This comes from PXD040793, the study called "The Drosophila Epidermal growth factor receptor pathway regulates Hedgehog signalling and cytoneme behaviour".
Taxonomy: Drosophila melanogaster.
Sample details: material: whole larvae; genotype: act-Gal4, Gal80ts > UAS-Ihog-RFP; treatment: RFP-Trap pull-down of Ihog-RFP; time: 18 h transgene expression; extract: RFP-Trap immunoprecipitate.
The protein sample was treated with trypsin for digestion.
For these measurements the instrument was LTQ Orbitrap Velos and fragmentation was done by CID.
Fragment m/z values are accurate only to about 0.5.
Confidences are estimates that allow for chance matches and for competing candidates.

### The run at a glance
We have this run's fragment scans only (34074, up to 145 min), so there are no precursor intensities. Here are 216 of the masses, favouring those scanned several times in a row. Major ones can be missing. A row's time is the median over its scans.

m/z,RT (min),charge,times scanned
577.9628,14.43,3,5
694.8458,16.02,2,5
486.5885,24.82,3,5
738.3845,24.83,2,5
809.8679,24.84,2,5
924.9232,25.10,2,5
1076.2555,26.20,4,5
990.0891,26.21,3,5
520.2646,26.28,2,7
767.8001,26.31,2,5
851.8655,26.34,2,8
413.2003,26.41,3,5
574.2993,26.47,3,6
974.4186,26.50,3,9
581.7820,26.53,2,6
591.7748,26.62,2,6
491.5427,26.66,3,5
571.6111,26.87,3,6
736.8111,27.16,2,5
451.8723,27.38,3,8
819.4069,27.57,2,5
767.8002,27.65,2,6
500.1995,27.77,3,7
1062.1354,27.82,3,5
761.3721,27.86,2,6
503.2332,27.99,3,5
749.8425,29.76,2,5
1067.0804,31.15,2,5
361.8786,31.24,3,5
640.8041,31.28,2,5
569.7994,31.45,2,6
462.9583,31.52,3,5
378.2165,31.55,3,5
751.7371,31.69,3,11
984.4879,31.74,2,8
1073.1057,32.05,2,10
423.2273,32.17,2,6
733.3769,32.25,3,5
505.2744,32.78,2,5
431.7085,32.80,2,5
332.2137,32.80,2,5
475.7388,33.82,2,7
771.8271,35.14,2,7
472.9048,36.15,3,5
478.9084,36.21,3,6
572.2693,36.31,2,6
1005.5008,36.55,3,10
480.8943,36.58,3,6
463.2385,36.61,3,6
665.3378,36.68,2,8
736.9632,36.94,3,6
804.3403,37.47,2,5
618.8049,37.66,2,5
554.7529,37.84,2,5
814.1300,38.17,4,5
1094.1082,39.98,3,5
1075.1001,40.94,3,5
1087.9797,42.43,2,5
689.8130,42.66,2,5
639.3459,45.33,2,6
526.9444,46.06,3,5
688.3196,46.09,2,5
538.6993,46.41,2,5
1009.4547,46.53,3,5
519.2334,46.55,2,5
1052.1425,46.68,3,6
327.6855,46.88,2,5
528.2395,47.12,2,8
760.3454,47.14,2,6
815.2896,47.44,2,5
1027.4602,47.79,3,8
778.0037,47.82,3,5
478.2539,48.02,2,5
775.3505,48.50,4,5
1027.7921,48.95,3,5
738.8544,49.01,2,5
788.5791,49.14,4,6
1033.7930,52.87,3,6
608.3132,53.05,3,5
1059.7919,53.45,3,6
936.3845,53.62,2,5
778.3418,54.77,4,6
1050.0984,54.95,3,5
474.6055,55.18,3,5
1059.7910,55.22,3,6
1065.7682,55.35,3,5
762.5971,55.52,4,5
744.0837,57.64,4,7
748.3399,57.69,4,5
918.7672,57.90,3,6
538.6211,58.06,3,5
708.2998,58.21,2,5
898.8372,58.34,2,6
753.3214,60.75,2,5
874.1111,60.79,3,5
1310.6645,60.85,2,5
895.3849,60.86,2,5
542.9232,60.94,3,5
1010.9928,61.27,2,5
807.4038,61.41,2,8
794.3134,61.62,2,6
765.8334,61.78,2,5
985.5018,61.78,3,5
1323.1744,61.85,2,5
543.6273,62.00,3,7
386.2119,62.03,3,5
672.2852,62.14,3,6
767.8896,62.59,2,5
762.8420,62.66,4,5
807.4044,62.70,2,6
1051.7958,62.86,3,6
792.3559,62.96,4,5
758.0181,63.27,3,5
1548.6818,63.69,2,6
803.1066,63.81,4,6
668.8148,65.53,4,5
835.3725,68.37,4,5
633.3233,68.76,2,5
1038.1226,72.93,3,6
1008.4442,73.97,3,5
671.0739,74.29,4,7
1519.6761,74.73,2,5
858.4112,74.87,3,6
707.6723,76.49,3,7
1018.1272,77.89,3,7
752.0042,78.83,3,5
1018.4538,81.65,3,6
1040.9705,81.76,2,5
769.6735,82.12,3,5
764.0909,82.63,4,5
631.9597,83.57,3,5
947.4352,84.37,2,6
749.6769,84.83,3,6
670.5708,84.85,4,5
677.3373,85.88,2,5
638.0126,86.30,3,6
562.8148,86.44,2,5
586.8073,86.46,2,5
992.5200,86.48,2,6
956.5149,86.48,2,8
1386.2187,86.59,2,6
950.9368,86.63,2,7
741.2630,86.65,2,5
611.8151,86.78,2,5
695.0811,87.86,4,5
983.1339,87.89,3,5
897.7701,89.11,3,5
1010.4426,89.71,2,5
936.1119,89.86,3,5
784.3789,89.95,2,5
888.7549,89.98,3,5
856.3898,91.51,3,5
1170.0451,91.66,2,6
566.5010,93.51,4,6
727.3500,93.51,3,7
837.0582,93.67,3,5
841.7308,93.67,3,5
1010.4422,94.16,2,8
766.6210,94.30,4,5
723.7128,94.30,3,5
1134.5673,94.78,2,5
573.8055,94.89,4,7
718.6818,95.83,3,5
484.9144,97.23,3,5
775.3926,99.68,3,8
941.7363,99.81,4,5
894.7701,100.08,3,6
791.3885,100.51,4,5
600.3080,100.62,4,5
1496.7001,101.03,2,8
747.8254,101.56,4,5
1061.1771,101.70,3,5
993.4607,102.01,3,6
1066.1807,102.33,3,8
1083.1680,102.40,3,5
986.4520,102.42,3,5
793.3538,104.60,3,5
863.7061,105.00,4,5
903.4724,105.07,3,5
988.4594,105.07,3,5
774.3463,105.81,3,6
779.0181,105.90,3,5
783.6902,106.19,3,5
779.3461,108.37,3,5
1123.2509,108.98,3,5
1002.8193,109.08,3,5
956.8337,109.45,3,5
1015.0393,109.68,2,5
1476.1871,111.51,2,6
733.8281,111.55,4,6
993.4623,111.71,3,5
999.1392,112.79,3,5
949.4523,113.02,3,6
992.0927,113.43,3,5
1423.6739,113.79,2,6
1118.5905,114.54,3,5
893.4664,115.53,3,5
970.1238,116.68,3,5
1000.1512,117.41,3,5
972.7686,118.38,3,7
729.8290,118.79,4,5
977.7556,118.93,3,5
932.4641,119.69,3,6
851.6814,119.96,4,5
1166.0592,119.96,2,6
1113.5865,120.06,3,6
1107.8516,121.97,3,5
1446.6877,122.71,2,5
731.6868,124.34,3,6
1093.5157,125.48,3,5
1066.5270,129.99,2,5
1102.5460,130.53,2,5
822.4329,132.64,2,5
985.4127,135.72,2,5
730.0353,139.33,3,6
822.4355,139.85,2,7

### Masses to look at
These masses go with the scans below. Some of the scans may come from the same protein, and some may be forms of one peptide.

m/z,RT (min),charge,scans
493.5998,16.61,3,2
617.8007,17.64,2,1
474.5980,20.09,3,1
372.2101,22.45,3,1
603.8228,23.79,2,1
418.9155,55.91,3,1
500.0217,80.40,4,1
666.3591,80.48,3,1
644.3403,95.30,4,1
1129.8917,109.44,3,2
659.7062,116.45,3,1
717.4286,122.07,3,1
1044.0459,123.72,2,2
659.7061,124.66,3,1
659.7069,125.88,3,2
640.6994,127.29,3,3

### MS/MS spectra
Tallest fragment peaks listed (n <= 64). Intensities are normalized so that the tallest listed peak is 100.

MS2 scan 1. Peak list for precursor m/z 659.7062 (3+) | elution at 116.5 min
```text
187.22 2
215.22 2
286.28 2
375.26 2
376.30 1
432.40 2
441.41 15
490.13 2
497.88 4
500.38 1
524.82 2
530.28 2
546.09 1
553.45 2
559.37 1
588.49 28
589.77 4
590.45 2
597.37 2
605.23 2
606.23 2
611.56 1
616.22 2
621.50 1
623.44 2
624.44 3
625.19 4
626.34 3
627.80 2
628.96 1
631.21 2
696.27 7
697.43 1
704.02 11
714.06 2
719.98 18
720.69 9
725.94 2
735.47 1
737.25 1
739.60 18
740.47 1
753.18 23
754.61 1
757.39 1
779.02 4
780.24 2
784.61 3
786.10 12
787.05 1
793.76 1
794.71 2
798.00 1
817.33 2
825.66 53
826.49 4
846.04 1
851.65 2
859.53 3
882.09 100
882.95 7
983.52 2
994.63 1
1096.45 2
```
What each peak is: 784.61: y7, 441.41: y8 2+ +P, 497.88: y9 2+ +L, 589.77: y11 2+ +AI, 704.02: y13 2+ +LD, 739.60: y14 2+ +A, 825.66: y15 2+ +D[+57.0215], 882.09: y16 2+ +I, 215.22: b2 +TL, 983.52: b9, 588.49: b11-H2O 2+ or y16 3+
Sequences that fit: {"TLID[+57.0215]ALDAILPPARPTDK": "90%"}
Source protein: Elongation factor 1-alpha 1 (eEF1alpha1, P08736)

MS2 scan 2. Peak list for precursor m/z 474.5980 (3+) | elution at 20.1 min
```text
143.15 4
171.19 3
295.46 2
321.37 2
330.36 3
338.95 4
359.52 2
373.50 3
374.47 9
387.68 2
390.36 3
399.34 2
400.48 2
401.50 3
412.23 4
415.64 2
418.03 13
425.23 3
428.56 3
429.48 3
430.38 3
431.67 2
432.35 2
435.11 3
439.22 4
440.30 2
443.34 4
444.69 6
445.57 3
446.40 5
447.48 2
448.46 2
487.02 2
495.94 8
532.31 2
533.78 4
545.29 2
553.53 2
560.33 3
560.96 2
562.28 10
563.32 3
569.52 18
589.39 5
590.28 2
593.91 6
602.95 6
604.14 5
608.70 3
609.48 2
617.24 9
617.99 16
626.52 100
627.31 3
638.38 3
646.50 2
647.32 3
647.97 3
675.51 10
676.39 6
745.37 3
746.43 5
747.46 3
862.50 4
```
What each peak is: 589.39: y6, 374.47: y8 2+ +AS, 862.50: y9 +D, 495.94: y10 2+ +K, 569.52: y11 2+ +F, 626.52: y12 2+ +N, 418.03: y12 3+, 171.19: b2 +AV, 432.35: b4 +NF, 560.33: b5 +K, 675.51: b6 +D, 746.43: b7 +A, 638.38: b13 2+, 617.24: y12-H2O 2+, 590.28: y6 13C
Sequences that fit: {"AVNFKDASGGKVTK": "99%"}
Source protein: Elongation factor 1-alpha 1 (eEF1alpha1, P08736)

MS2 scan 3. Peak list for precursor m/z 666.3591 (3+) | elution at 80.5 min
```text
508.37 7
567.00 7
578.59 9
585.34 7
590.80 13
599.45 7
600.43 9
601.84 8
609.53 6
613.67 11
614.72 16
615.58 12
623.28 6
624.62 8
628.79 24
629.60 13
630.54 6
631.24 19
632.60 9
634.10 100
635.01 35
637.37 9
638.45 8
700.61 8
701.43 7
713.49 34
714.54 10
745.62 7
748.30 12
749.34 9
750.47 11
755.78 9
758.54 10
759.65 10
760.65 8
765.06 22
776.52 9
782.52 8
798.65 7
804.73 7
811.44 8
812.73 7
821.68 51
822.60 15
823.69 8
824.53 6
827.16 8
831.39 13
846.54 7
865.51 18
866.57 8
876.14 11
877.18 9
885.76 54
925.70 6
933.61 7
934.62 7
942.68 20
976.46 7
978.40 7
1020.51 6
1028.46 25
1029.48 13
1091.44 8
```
What each peak is: 508.37: y4, 637.37: y5 +E, 750.47: y6 +L, 865.51: y7 +D, 1028.46: y8 +Y, 700.61: y11 2+ +DQK, 765.06: y12 2+ +E, 821.68: y13 2+ +L, 885.76: y14 2+ +K, 942.68: y15 2+ +N, 713.49: b6, 567.00: b9 2+ +QKY, 624.62: b10 2+ +D, 745.62: b12 2+ +LE, 827.16: b13 2+ +Y, 634.10: y10-H2O 2+, 714.54: b6 13C, 866.57: y7 13C, 1029.48: y8 13C
Sequences that fit: {"INKLEDQKYDLEYVVK": "99%"}
Source protein: Troponin I (wupA-RA, E4NKM1)

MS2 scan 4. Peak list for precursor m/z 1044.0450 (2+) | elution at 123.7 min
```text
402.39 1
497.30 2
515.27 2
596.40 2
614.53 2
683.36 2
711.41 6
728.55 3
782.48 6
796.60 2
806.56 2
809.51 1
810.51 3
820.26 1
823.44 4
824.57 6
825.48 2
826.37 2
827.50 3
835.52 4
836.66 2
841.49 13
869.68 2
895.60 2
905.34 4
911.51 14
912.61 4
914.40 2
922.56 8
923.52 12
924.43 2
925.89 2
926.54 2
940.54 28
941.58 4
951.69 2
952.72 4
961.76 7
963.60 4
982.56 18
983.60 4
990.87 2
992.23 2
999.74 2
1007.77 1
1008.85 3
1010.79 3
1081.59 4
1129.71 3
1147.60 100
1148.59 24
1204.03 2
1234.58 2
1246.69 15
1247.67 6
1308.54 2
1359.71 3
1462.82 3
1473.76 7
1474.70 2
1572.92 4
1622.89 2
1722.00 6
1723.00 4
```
What each peak is: 835.52: y7, 963.60: y8 +K, 1147.60: y10 +PS, 1246.69: y11 +V, 1359.71: y12 +L, 1473.76: y13 +N, 1572.92: y14 +V, 515.27: b6, 841.49: b9 +VNL, 940.54: b10 +V, 1462.82: b15, 1622.89: b16 +C[+57.0215], 1722.00: b17 +V, 1129.71: y10-H2O, 497.30: b6-H2O, 596.40: b7-H2O, 711.41: b8-NH3, 823.44: b9-H2O, 824.57: b9-NH3, 922.56: b10-H2O, 923.52: b10-NH3, 825.48: b9-NH3 13C, 836.66: y7 13C, 924.43: b10-NH3 13C, 941.58: b10 13C, 1148.59: y10 13C, 1247.67: y11 13C, 1474.70: y13 13C, 1723.00: b17 13C
Sequences that fit: {"SGDAAIVNLVPSKPLC[+57.0215]VEAF": "99%"}
Source protein: Elongation factor 1-alpha 1 (eEF1alpha1, P08736)

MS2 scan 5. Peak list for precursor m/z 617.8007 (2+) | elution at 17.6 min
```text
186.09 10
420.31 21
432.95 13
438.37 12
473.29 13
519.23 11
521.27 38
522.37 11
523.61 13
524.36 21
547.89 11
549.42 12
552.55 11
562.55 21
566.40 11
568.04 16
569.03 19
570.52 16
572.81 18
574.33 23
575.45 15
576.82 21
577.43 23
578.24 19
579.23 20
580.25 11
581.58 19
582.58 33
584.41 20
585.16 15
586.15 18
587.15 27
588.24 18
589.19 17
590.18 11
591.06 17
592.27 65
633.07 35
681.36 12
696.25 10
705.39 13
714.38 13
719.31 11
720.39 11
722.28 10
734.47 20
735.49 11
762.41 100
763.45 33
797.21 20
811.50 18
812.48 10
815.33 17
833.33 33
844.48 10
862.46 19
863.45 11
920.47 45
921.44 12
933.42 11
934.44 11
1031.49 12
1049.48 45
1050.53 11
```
What each peak is: 420.31: y4, 521.27: y5 +T, 592.27: y6 +A, 705.39: y7 +I, 762.41: y8 +G, 833.33: y9 +A, 920.47: y10 +S, 1049.48: y11 +E, 186.09: b2 +GQ, 473.29: b5 +ESA, 714.38: b8 +GIA, 815.33: b9 +T, 1031.49: b11 +SE, 574.33: y6-H2O, 696.25: b8-H2O, 522.37: y5 13C, 763.45: y8 13C, 921.44: y10 13C, 1050.53: y11 13C
Sequences that fit: {"GQESAGIATSEGK": "99%"}
Source protein: Amidophosphoribosyltransferase (Prat, Q27601)

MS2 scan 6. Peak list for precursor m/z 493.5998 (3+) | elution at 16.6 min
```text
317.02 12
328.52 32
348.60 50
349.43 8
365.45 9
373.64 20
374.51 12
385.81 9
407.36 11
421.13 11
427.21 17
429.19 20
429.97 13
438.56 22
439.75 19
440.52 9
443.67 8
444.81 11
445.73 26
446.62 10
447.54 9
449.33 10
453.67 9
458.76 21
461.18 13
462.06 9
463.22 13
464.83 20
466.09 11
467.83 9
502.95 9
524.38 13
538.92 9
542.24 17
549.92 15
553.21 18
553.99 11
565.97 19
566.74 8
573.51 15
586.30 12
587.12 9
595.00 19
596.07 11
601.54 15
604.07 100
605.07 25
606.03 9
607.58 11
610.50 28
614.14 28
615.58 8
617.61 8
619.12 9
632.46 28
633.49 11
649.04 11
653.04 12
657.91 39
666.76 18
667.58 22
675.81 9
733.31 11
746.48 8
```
What each peak is: 407.36: y3 +FIK, 632.46: y5 +PK, 746.48: y6 +N, 502.95: y8 2+ +EE, 604.07: y10 2+ +TT, 733.31: b7, 610.50: b11 2+, 657.91: b12-H2O 2+, 633.49: y5 13C
Sequences that fit: {"SGKTTEENPKFIK": "99%"}
Source protein: Elongation factor 1-alpha 1 (eEF1alpha1, P08736)

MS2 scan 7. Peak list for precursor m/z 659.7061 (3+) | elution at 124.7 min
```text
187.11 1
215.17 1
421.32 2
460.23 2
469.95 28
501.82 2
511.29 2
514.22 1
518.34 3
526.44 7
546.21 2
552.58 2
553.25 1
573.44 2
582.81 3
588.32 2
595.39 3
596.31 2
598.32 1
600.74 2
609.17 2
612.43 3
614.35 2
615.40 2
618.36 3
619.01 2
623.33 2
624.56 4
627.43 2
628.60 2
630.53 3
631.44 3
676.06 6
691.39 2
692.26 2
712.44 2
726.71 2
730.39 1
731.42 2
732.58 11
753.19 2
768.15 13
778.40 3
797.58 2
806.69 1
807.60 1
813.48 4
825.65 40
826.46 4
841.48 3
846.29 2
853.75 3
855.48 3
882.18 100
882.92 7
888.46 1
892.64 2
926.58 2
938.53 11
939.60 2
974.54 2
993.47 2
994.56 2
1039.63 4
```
What each peak is: 841.48: y7, 938.53: y8 +P, 469.95: y8 2+, 526.44: y9 2+ +L, 618.36: y11 2+ +AI, 676.06: y12 2+ +D, 732.58: y13 2+ +L, 768.15: y14 2+ +A, 825.65: y15 2+ +D, 882.18: y16 2+ +I, 813.48: b8, 926.58: b9 +I, 1039.63: b10 +L, 511.29: b10-H2O 2+, 939.60: y8 13C
Sequences that fit: {"TLIDALDAILPPARPTD[+57.0215]K": "45%"}
Source protein: Elongation factor 1-alpha 1 (eEF1alpha1, P08736), if the peptide is right

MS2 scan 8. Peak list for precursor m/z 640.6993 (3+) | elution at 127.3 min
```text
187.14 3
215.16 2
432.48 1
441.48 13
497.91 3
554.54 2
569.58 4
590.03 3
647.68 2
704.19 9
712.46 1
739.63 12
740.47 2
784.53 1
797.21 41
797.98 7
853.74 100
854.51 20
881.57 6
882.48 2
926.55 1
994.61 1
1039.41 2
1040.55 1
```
Against scan 1, this peptide measures about 57.02 Da lighter. Recurring here: that scan's b2, y8 2+, y9 2+, y11 2+, y13 2+ and y14 2+. Moved by the same mass, divided by the ion's charge: scan 1's b9 to 926.55, y15 2+ to 797.21, y16 2+ to 853.74.
What each peak is: 881.57: y8, 441.48: y8 2+, 994.61: y9 +L, 497.91: y9 2+, 554.54: y10 2+ +I, 590.03: y11 2+ +A, 704.19: y13 2+ +LD, 739.63: y14 2+ +A, 797.21: y15 2+ +D, 853.74: y16 2+ +I, 569.58: y16 3+, 215.16: b2 +TL, 926.55: b9, 187.14: a2, 882.48: y8 13C
Sequences that fit: {"TLIDALDAILPPARPTDK": "99%"}
Source protein: Elongation factor 1-alpha 1 (eEF1alpha1, P08736)

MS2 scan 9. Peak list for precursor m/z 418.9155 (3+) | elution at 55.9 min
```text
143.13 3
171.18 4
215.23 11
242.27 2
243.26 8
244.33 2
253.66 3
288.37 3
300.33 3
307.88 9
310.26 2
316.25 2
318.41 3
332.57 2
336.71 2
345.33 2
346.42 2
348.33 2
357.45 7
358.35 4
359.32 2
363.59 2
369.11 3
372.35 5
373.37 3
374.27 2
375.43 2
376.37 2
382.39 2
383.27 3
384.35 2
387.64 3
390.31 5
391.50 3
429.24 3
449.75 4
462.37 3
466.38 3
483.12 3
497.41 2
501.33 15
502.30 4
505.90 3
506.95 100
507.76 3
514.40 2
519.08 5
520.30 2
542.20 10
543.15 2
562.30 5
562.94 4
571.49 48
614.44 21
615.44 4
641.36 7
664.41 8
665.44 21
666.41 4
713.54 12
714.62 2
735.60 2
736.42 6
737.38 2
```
What each peak is: 372.35: y3 +KPK, 501.33: y4 +E, 614.44: y5 +I, 307.88: y5 2+, 713.54: y6 +V, 506.95: y9 2+ +DAI, 571.49: y10 2+ +E, 243.26: b2 +LE, 429.24: b4 +DA, 542.20: b5 +I, 641.36: b6 +V, 215.23: a2, 502.30: y4 13C, 543.15: b5 13C, 615.44: y5 13C, 714.62: y6 13C
Sequences that fit: {"LEDAIVIEKPK": "99%"}
Source protein: vesicle-fusing ATPase (Vps4, Q9Y162)

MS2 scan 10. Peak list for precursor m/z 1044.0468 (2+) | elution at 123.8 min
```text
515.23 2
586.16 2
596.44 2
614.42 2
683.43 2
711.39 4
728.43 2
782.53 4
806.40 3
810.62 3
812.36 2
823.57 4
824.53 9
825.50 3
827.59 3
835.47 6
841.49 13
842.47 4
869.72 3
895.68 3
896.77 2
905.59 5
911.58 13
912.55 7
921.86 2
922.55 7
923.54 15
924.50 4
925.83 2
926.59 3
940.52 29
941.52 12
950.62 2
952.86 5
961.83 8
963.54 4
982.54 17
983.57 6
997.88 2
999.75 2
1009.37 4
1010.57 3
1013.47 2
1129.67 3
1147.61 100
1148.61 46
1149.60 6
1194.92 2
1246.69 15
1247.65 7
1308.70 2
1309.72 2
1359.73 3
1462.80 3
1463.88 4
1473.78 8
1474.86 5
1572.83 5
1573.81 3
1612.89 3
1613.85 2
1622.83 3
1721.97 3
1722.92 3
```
Same precursor as scan 4 and at about the same time. The peaks in common include scan 4's b17, y7, y8, y10, y11, y12, y13 and y14.
What each peak is: 835.47: y7, 963.54: y8 +K, 1147.61: y10 +PS, 1246.69: y11 +V, 1359.73: y12 +L, 1473.78: y13 +N, 1572.83: y14 +V, 515.23: b6, 614.42: b7 +V, 728.43: b8 +N, 841.49: b9 +L, 940.52: b10 +V, 1462.80: b15, 1622.83: b16 +C[+57.0215], 1721.97: b17 +V, 961.83: b19 2+ +EA, 1129.67: y10-H2O, 596.44: b7-H2O, 711.39: b8-NH3, 823.57: b9-H2O, 824.53: b9-NH3, 922.55: b10-H2O, 923.54: b10-NH3, 825.50: b9-NH3 13C, 842.47: b9 13C, 924.50: b10-NH3 13C, 941.52: b10 13C, 1148.61: y10 13C, 1247.65: y11 13C, 1474.86: y13 13C, 1573.81: y14 13C, 1722.92: b17 13C
Sequences that fit: {"SGDAAIVNLVPSKPLC[+57.0215]VEAF": "99%"}
Source protein: Elongation factor 1-alpha 1 (eEF1alpha1, P08736)

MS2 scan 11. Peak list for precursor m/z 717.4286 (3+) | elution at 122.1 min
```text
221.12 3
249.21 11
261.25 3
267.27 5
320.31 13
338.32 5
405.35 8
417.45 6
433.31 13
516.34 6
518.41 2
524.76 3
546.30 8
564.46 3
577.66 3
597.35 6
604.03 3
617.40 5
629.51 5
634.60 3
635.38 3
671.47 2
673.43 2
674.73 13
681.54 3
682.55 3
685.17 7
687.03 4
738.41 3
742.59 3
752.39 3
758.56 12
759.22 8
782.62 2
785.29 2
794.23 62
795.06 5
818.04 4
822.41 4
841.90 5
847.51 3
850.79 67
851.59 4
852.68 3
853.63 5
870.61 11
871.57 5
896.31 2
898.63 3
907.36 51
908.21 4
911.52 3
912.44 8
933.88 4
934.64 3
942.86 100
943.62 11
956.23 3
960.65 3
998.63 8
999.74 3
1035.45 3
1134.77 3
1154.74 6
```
What each peak is: 261.25: y2 +NK, 516.34: y5 +VGV, 629.51: y6 +I, 742.59: y7 +L, 870.61: y8 +Q, 998.63: y9 +K, 1154.74: y11 +GV, 634.60: y12 2+ +L, 758.56: y14 2+ +FT, 794.23: y15 2+ +A, 850.79: y16 2+ +L, 907.36: y17 2+ +L, 942.86: y18 2+ +A, 674.73: y19 3+ +H, 267.27: b2 +EH, 564.46: b5 +ALL, 818.04: b15 2+, 249.21: b2-H2O, 546.30: b5-H2O, 617.40: b6-H2O, 433.31: b4-H2O or b8-H2O 2+, 871.57: y8 13C, 999.74: y9 13C
Sequences that fit: {"EHALLAFTLGVKQLIVGVNK": "99%"}
Source protein: Elongation factor 1-alpha 1 (eEF1alpha1, P08736) (or a close relative)

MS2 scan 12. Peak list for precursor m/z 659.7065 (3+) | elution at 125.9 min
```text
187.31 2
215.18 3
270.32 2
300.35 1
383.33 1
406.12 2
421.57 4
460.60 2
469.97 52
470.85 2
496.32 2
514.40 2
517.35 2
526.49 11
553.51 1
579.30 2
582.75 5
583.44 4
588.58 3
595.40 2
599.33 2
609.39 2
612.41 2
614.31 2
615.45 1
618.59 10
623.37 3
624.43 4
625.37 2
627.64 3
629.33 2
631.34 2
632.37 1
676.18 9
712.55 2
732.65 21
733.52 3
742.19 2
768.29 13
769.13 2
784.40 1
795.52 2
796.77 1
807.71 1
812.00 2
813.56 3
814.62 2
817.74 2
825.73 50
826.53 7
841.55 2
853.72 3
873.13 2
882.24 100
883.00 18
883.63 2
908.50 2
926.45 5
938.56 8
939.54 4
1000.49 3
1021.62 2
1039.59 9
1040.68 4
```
Same precursor as scan 1, but 9 min later. A modification may sit on another residue here, which would move the fragments between the two sites. Shared peaks include scan 1's b2, y15 2+ and y16 2+.
What each peak is: 841.55: y7, 421.57: y7 2+, 469.97: y8 2+ +P, 526.49: y9 2+ +L, 618.59: y11 2+ +AI, 676.18: y12 2+ +D, 732.65: y13 2+ +L, 768.29: y14 2+ +A, 825.73: y15 2+ +D, 882.24: y16 2+ +I, 588.58: y16 3+, 215.18: b2 +TL, 627.64: b6, 813.56: b8 +DA, 926.45: b9 +I, 1039.59: b10 +L, 814.62: b8 13C, 1040.68: b10 13C
Sequences that fit: {"TLIDALDAILPPARPTD[+57.0215]K": "65%"}
Source protein: Elongation factor 1-alpha 1 (eEF1alpha1, P08736), if the peptide is right

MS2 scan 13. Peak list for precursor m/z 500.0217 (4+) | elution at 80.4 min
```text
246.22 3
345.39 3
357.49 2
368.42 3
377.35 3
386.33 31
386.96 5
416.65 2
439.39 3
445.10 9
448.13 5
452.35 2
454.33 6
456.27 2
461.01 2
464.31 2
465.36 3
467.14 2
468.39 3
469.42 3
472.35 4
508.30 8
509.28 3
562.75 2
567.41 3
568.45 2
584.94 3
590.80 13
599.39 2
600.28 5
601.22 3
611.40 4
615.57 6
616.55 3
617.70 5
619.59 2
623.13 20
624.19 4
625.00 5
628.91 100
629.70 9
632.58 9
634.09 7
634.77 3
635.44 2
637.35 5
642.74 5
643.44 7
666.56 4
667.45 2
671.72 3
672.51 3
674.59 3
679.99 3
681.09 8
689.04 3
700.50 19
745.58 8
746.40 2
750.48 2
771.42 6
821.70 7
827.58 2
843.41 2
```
The same neutral mass as scan 3, in a different charge state and at about the same time. The peaks in common include that scan's b12 2+, y4, y5, y6 and y11 2+.
What each peak is: 246.22: y2 +VK, 345.39: y3 +V, 508.30: y4 +Y, 637.35: y5 +E, 750.48: y6 +L, 386.33: y9 3+ +KYD, 700.50: y11 2+ +DQ, 590.80: y14 3+ +KLE, 628.91: y15 3+ +N, 469.42: b4, 681.09: b11 2+, 745.58: b12 2+ +E, 509.28: y4 13C
Sequences that fit: {"INKLEDQKYDLEYVVK": "99%"}
Source protein: Troponin I (wupA-RA, E4NKM1)

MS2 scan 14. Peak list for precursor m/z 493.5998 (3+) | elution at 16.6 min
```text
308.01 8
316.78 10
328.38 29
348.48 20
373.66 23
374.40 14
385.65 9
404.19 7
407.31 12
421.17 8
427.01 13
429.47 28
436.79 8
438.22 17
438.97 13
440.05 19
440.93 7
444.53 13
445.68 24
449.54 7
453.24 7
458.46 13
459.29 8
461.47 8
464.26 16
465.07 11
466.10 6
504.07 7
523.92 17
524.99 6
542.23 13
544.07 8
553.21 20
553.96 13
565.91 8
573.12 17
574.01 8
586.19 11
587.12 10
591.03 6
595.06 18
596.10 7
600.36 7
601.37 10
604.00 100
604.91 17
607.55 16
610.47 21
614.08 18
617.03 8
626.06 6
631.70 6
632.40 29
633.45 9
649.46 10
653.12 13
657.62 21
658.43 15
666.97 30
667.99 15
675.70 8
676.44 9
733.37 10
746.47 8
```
Same precursor as scan 6 and at about the same time. Shared peaks include scan 6's b7, b11 2+, y3, y5, y6 and y10 2+.
What each peak is: 407.31: y3 +FIK, 632.40: y5 +PK, 746.47: y6 +N, 373.66: y6 2+, 438.22: y7 2+ +E, 553.21: y9 2+ +TE, 604.00: y10 2+ +T, 733.37: b7, 610.47: b11 2+, 666.97: b12 2+ +I, 633.45: y5 13C
Sequences that fit: {"SGKTTEENPKFIK": "99%"}
Source protein: Elongation factor 1-alpha 1 (eEF1alpha1, P08736)

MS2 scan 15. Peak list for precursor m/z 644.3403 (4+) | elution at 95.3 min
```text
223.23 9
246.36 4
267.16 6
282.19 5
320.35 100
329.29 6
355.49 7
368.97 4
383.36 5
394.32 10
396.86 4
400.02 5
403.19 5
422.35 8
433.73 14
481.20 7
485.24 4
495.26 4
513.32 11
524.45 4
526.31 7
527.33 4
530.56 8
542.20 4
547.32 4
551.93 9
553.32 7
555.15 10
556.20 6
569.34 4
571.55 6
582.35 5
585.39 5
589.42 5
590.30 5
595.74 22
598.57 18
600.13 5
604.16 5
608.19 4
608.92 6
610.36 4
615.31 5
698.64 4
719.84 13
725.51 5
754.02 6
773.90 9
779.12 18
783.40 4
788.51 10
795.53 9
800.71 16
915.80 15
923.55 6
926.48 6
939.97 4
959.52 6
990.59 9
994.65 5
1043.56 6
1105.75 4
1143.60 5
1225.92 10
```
What each peak is: none made
Sequences that fit: not identified

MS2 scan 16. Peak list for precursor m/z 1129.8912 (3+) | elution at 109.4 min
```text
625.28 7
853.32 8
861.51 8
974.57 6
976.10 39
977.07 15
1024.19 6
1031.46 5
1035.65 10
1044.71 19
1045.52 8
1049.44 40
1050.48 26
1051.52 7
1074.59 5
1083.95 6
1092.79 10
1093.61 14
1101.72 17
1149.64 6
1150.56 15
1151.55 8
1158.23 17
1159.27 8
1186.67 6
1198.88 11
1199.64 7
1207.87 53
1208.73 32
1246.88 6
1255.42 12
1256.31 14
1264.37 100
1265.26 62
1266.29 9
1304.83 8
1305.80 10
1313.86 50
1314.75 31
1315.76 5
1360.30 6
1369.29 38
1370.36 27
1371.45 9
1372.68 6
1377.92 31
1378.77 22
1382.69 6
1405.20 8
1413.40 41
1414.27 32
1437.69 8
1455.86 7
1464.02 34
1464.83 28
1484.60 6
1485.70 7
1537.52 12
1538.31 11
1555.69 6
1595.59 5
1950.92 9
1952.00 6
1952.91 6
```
What each peak is: 625.28: y5, 853.32: y7 +LD, 1049.44: y9 +PV, 1150.56: y10 +T, 1484.60: y13 +NGY, 1555.69: y14 +A, 1950.92: y18, 976.10: y18 2+, 1044.71: y19 2+ +H, 1101.72: y20 2+ +N, 1158.23: y21 2+ +L, 1207.87: y22 2+ +V, 1264.37: y23 2+ +I, 1313.86: y24 2+ +V, 1377.92: y25 2+ +Q, 1413.40: y26 2+ +A, 1464.02: y27 2+ +T, 1537.52: y28 2+ +F, 861.51: b9, 974.57: b10 +I, 1186.67: b12 +VL, 1437.69: b14 +NH, 1382.69: b27 2+, 1031.46: y9-H2O, 1035.65: y19-H2O 2+, 1092.79: y20-H2O 2+, 1304.83: y24-H2O 2+, 1198.88: y22-H2O 2+ or y22-NH3 2+, 1050.48: y9 13C, 1151.55: y10 13C, 1485.70: y13 13C, 1952.00: y18 13C
Sequences that fit: {"GAADFTAQVIVLNHPGQIANGYTPVLDC[+57.0215]HTAH": "99%"}
Source protein: Elongation factor 1-alpha 1 (eEF1alpha1, P08736) (or a close relative)

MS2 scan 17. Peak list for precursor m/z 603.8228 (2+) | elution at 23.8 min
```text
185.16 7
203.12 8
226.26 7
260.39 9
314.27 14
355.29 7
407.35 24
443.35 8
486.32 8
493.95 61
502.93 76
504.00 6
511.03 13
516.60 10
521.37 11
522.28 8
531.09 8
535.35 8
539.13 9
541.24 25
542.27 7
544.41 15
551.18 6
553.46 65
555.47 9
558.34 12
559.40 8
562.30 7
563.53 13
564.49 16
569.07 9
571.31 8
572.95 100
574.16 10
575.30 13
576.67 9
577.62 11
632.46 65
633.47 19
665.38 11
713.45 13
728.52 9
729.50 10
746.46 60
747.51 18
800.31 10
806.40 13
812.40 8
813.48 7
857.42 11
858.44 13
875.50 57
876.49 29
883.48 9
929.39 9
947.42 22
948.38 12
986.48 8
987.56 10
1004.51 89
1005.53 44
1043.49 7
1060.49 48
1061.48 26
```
Relative to scan 6, this peptide measures about 272.15 Da lighter. Shared peaks include that scan's y3, y5, y6 and y8 2+.
What each peak is: 407.35: y3 +FIK, 535.35: y4 +K, 632.46: y5 +P, 746.46: y6 +N, 875.50: y7 +E, 1004.51: y8 +E, 502.93: y8 2+, 553.46: y9 2+ +T, 203.12: b2 +TT, 575.30: b5 +EEN, 800.31: b7 +PK, 947.42: b8 +F, 1060.49: b9 +I, 858.44: y7-NH3, 986.48: y8-H2O, 987.56: y8-NH3, 493.95: y8-H2O 2+, 185.16: b2-H2O, 443.35: b4-H2O, 929.39: b8-H2O, 1043.49: b9-NH3, 633.47: y5 13C, 747.51: y6 13C, 876.49: y7 13C, 948.38: b8 13C, 1005.53: y8 13C, 1061.48: b9 13C
Sequences that fit: {"TTEENPKFIK": "99%"}
Source protein: Elongation factor 1-alpha 1 (eEF1alpha1, P08736)

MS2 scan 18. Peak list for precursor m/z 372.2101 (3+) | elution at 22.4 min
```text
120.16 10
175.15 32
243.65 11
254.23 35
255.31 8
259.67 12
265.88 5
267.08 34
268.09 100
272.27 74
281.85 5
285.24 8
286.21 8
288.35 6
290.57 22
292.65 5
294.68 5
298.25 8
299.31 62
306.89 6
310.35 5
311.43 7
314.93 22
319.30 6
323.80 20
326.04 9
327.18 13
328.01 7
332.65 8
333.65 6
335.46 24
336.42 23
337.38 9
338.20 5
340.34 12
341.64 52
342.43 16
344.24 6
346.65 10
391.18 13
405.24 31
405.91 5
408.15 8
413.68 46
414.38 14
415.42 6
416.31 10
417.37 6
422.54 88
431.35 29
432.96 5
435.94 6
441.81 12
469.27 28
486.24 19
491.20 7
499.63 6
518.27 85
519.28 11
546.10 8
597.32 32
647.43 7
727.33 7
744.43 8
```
What each peak is: 175.15: y1 +R, 272.27: y2 +P, 518.27: y4 +FV, 259.67: y4 2+, 323.80: y5 2+ +Q, 431.35: y7 2+ +TN, 254.23: b2 +RP, 469.27: b4 +TN, 597.32: b5 +Q, 299.31: b5 2+, 744.43: b6 +F, 422.54: b7 2+ +V, 327.18: a3, 120.16: immonium F, 519.28: y4 13C
Sequences that fit: {"RPTNQFVPR": "99%"}
Source protein: Casein kinase II subunit beta (CkIIbeta, P08182)

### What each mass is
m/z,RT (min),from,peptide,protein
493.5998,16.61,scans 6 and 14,SGKTTEENPKFIK,eEF1alpha1
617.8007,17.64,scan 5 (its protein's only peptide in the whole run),GQESAGIATSEGK,Prat (rests on one peptide)
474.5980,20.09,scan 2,AVNFKDASGGKVTK,eEF1alpha1
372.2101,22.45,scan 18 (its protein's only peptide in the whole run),RPTNQFVPR,CkIIbeta (rests on one peptide)
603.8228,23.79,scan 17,TTEENPKFIK,eEF1alpha1
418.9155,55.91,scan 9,LEDAIVIEKPK,Vps4
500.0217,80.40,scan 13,INKLEDQKYDLEYVVK,wupA-RA
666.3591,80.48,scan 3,INKLEDQKYDLEYVVK,wupA-RA
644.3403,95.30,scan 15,unlabelled,-
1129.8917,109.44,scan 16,GAADFTAQVIVLNHPGQIANGYTPVLDC[+57.0215]HTAH,eEF1alpha1 (or a close relative)
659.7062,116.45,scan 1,TLID[+57.0215]ALDAILPPARPTDK,eEF1alpha1
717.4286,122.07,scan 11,EHALLAFTLGVKQLIVGVNK,eEF1alpha1 (or a close relative)
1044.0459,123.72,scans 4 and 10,SGDAAIVNLVPSKPLC[+57.0215]VEAF,eEF1alpha1
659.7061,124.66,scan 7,TLIDALDAILPPARPTD[+57.0215]K (only a guess),"eEF1alpha1, if the peptide is right"
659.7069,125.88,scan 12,TLIDALDAILPPARPTD[+57.0215]K (uncertain),"eEF1alpha1, if the peptide is right"
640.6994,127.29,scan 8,TLIDALDAILPPARPTDK,eEF1alpha1

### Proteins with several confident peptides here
- Scans 1, 2, 4, 6, 8, 10, 11, 14, 16 and 17: 7 peptides of Elongation factor 1-alpha 1 (eEF1alpha1, P08736). These scans cover residues 135-154, 227-244, 336-367, 383-415 and 440-453 of its 463 residues. 2 of the peptides could also come from a close relative. Scans 7 and 12 may belong here too.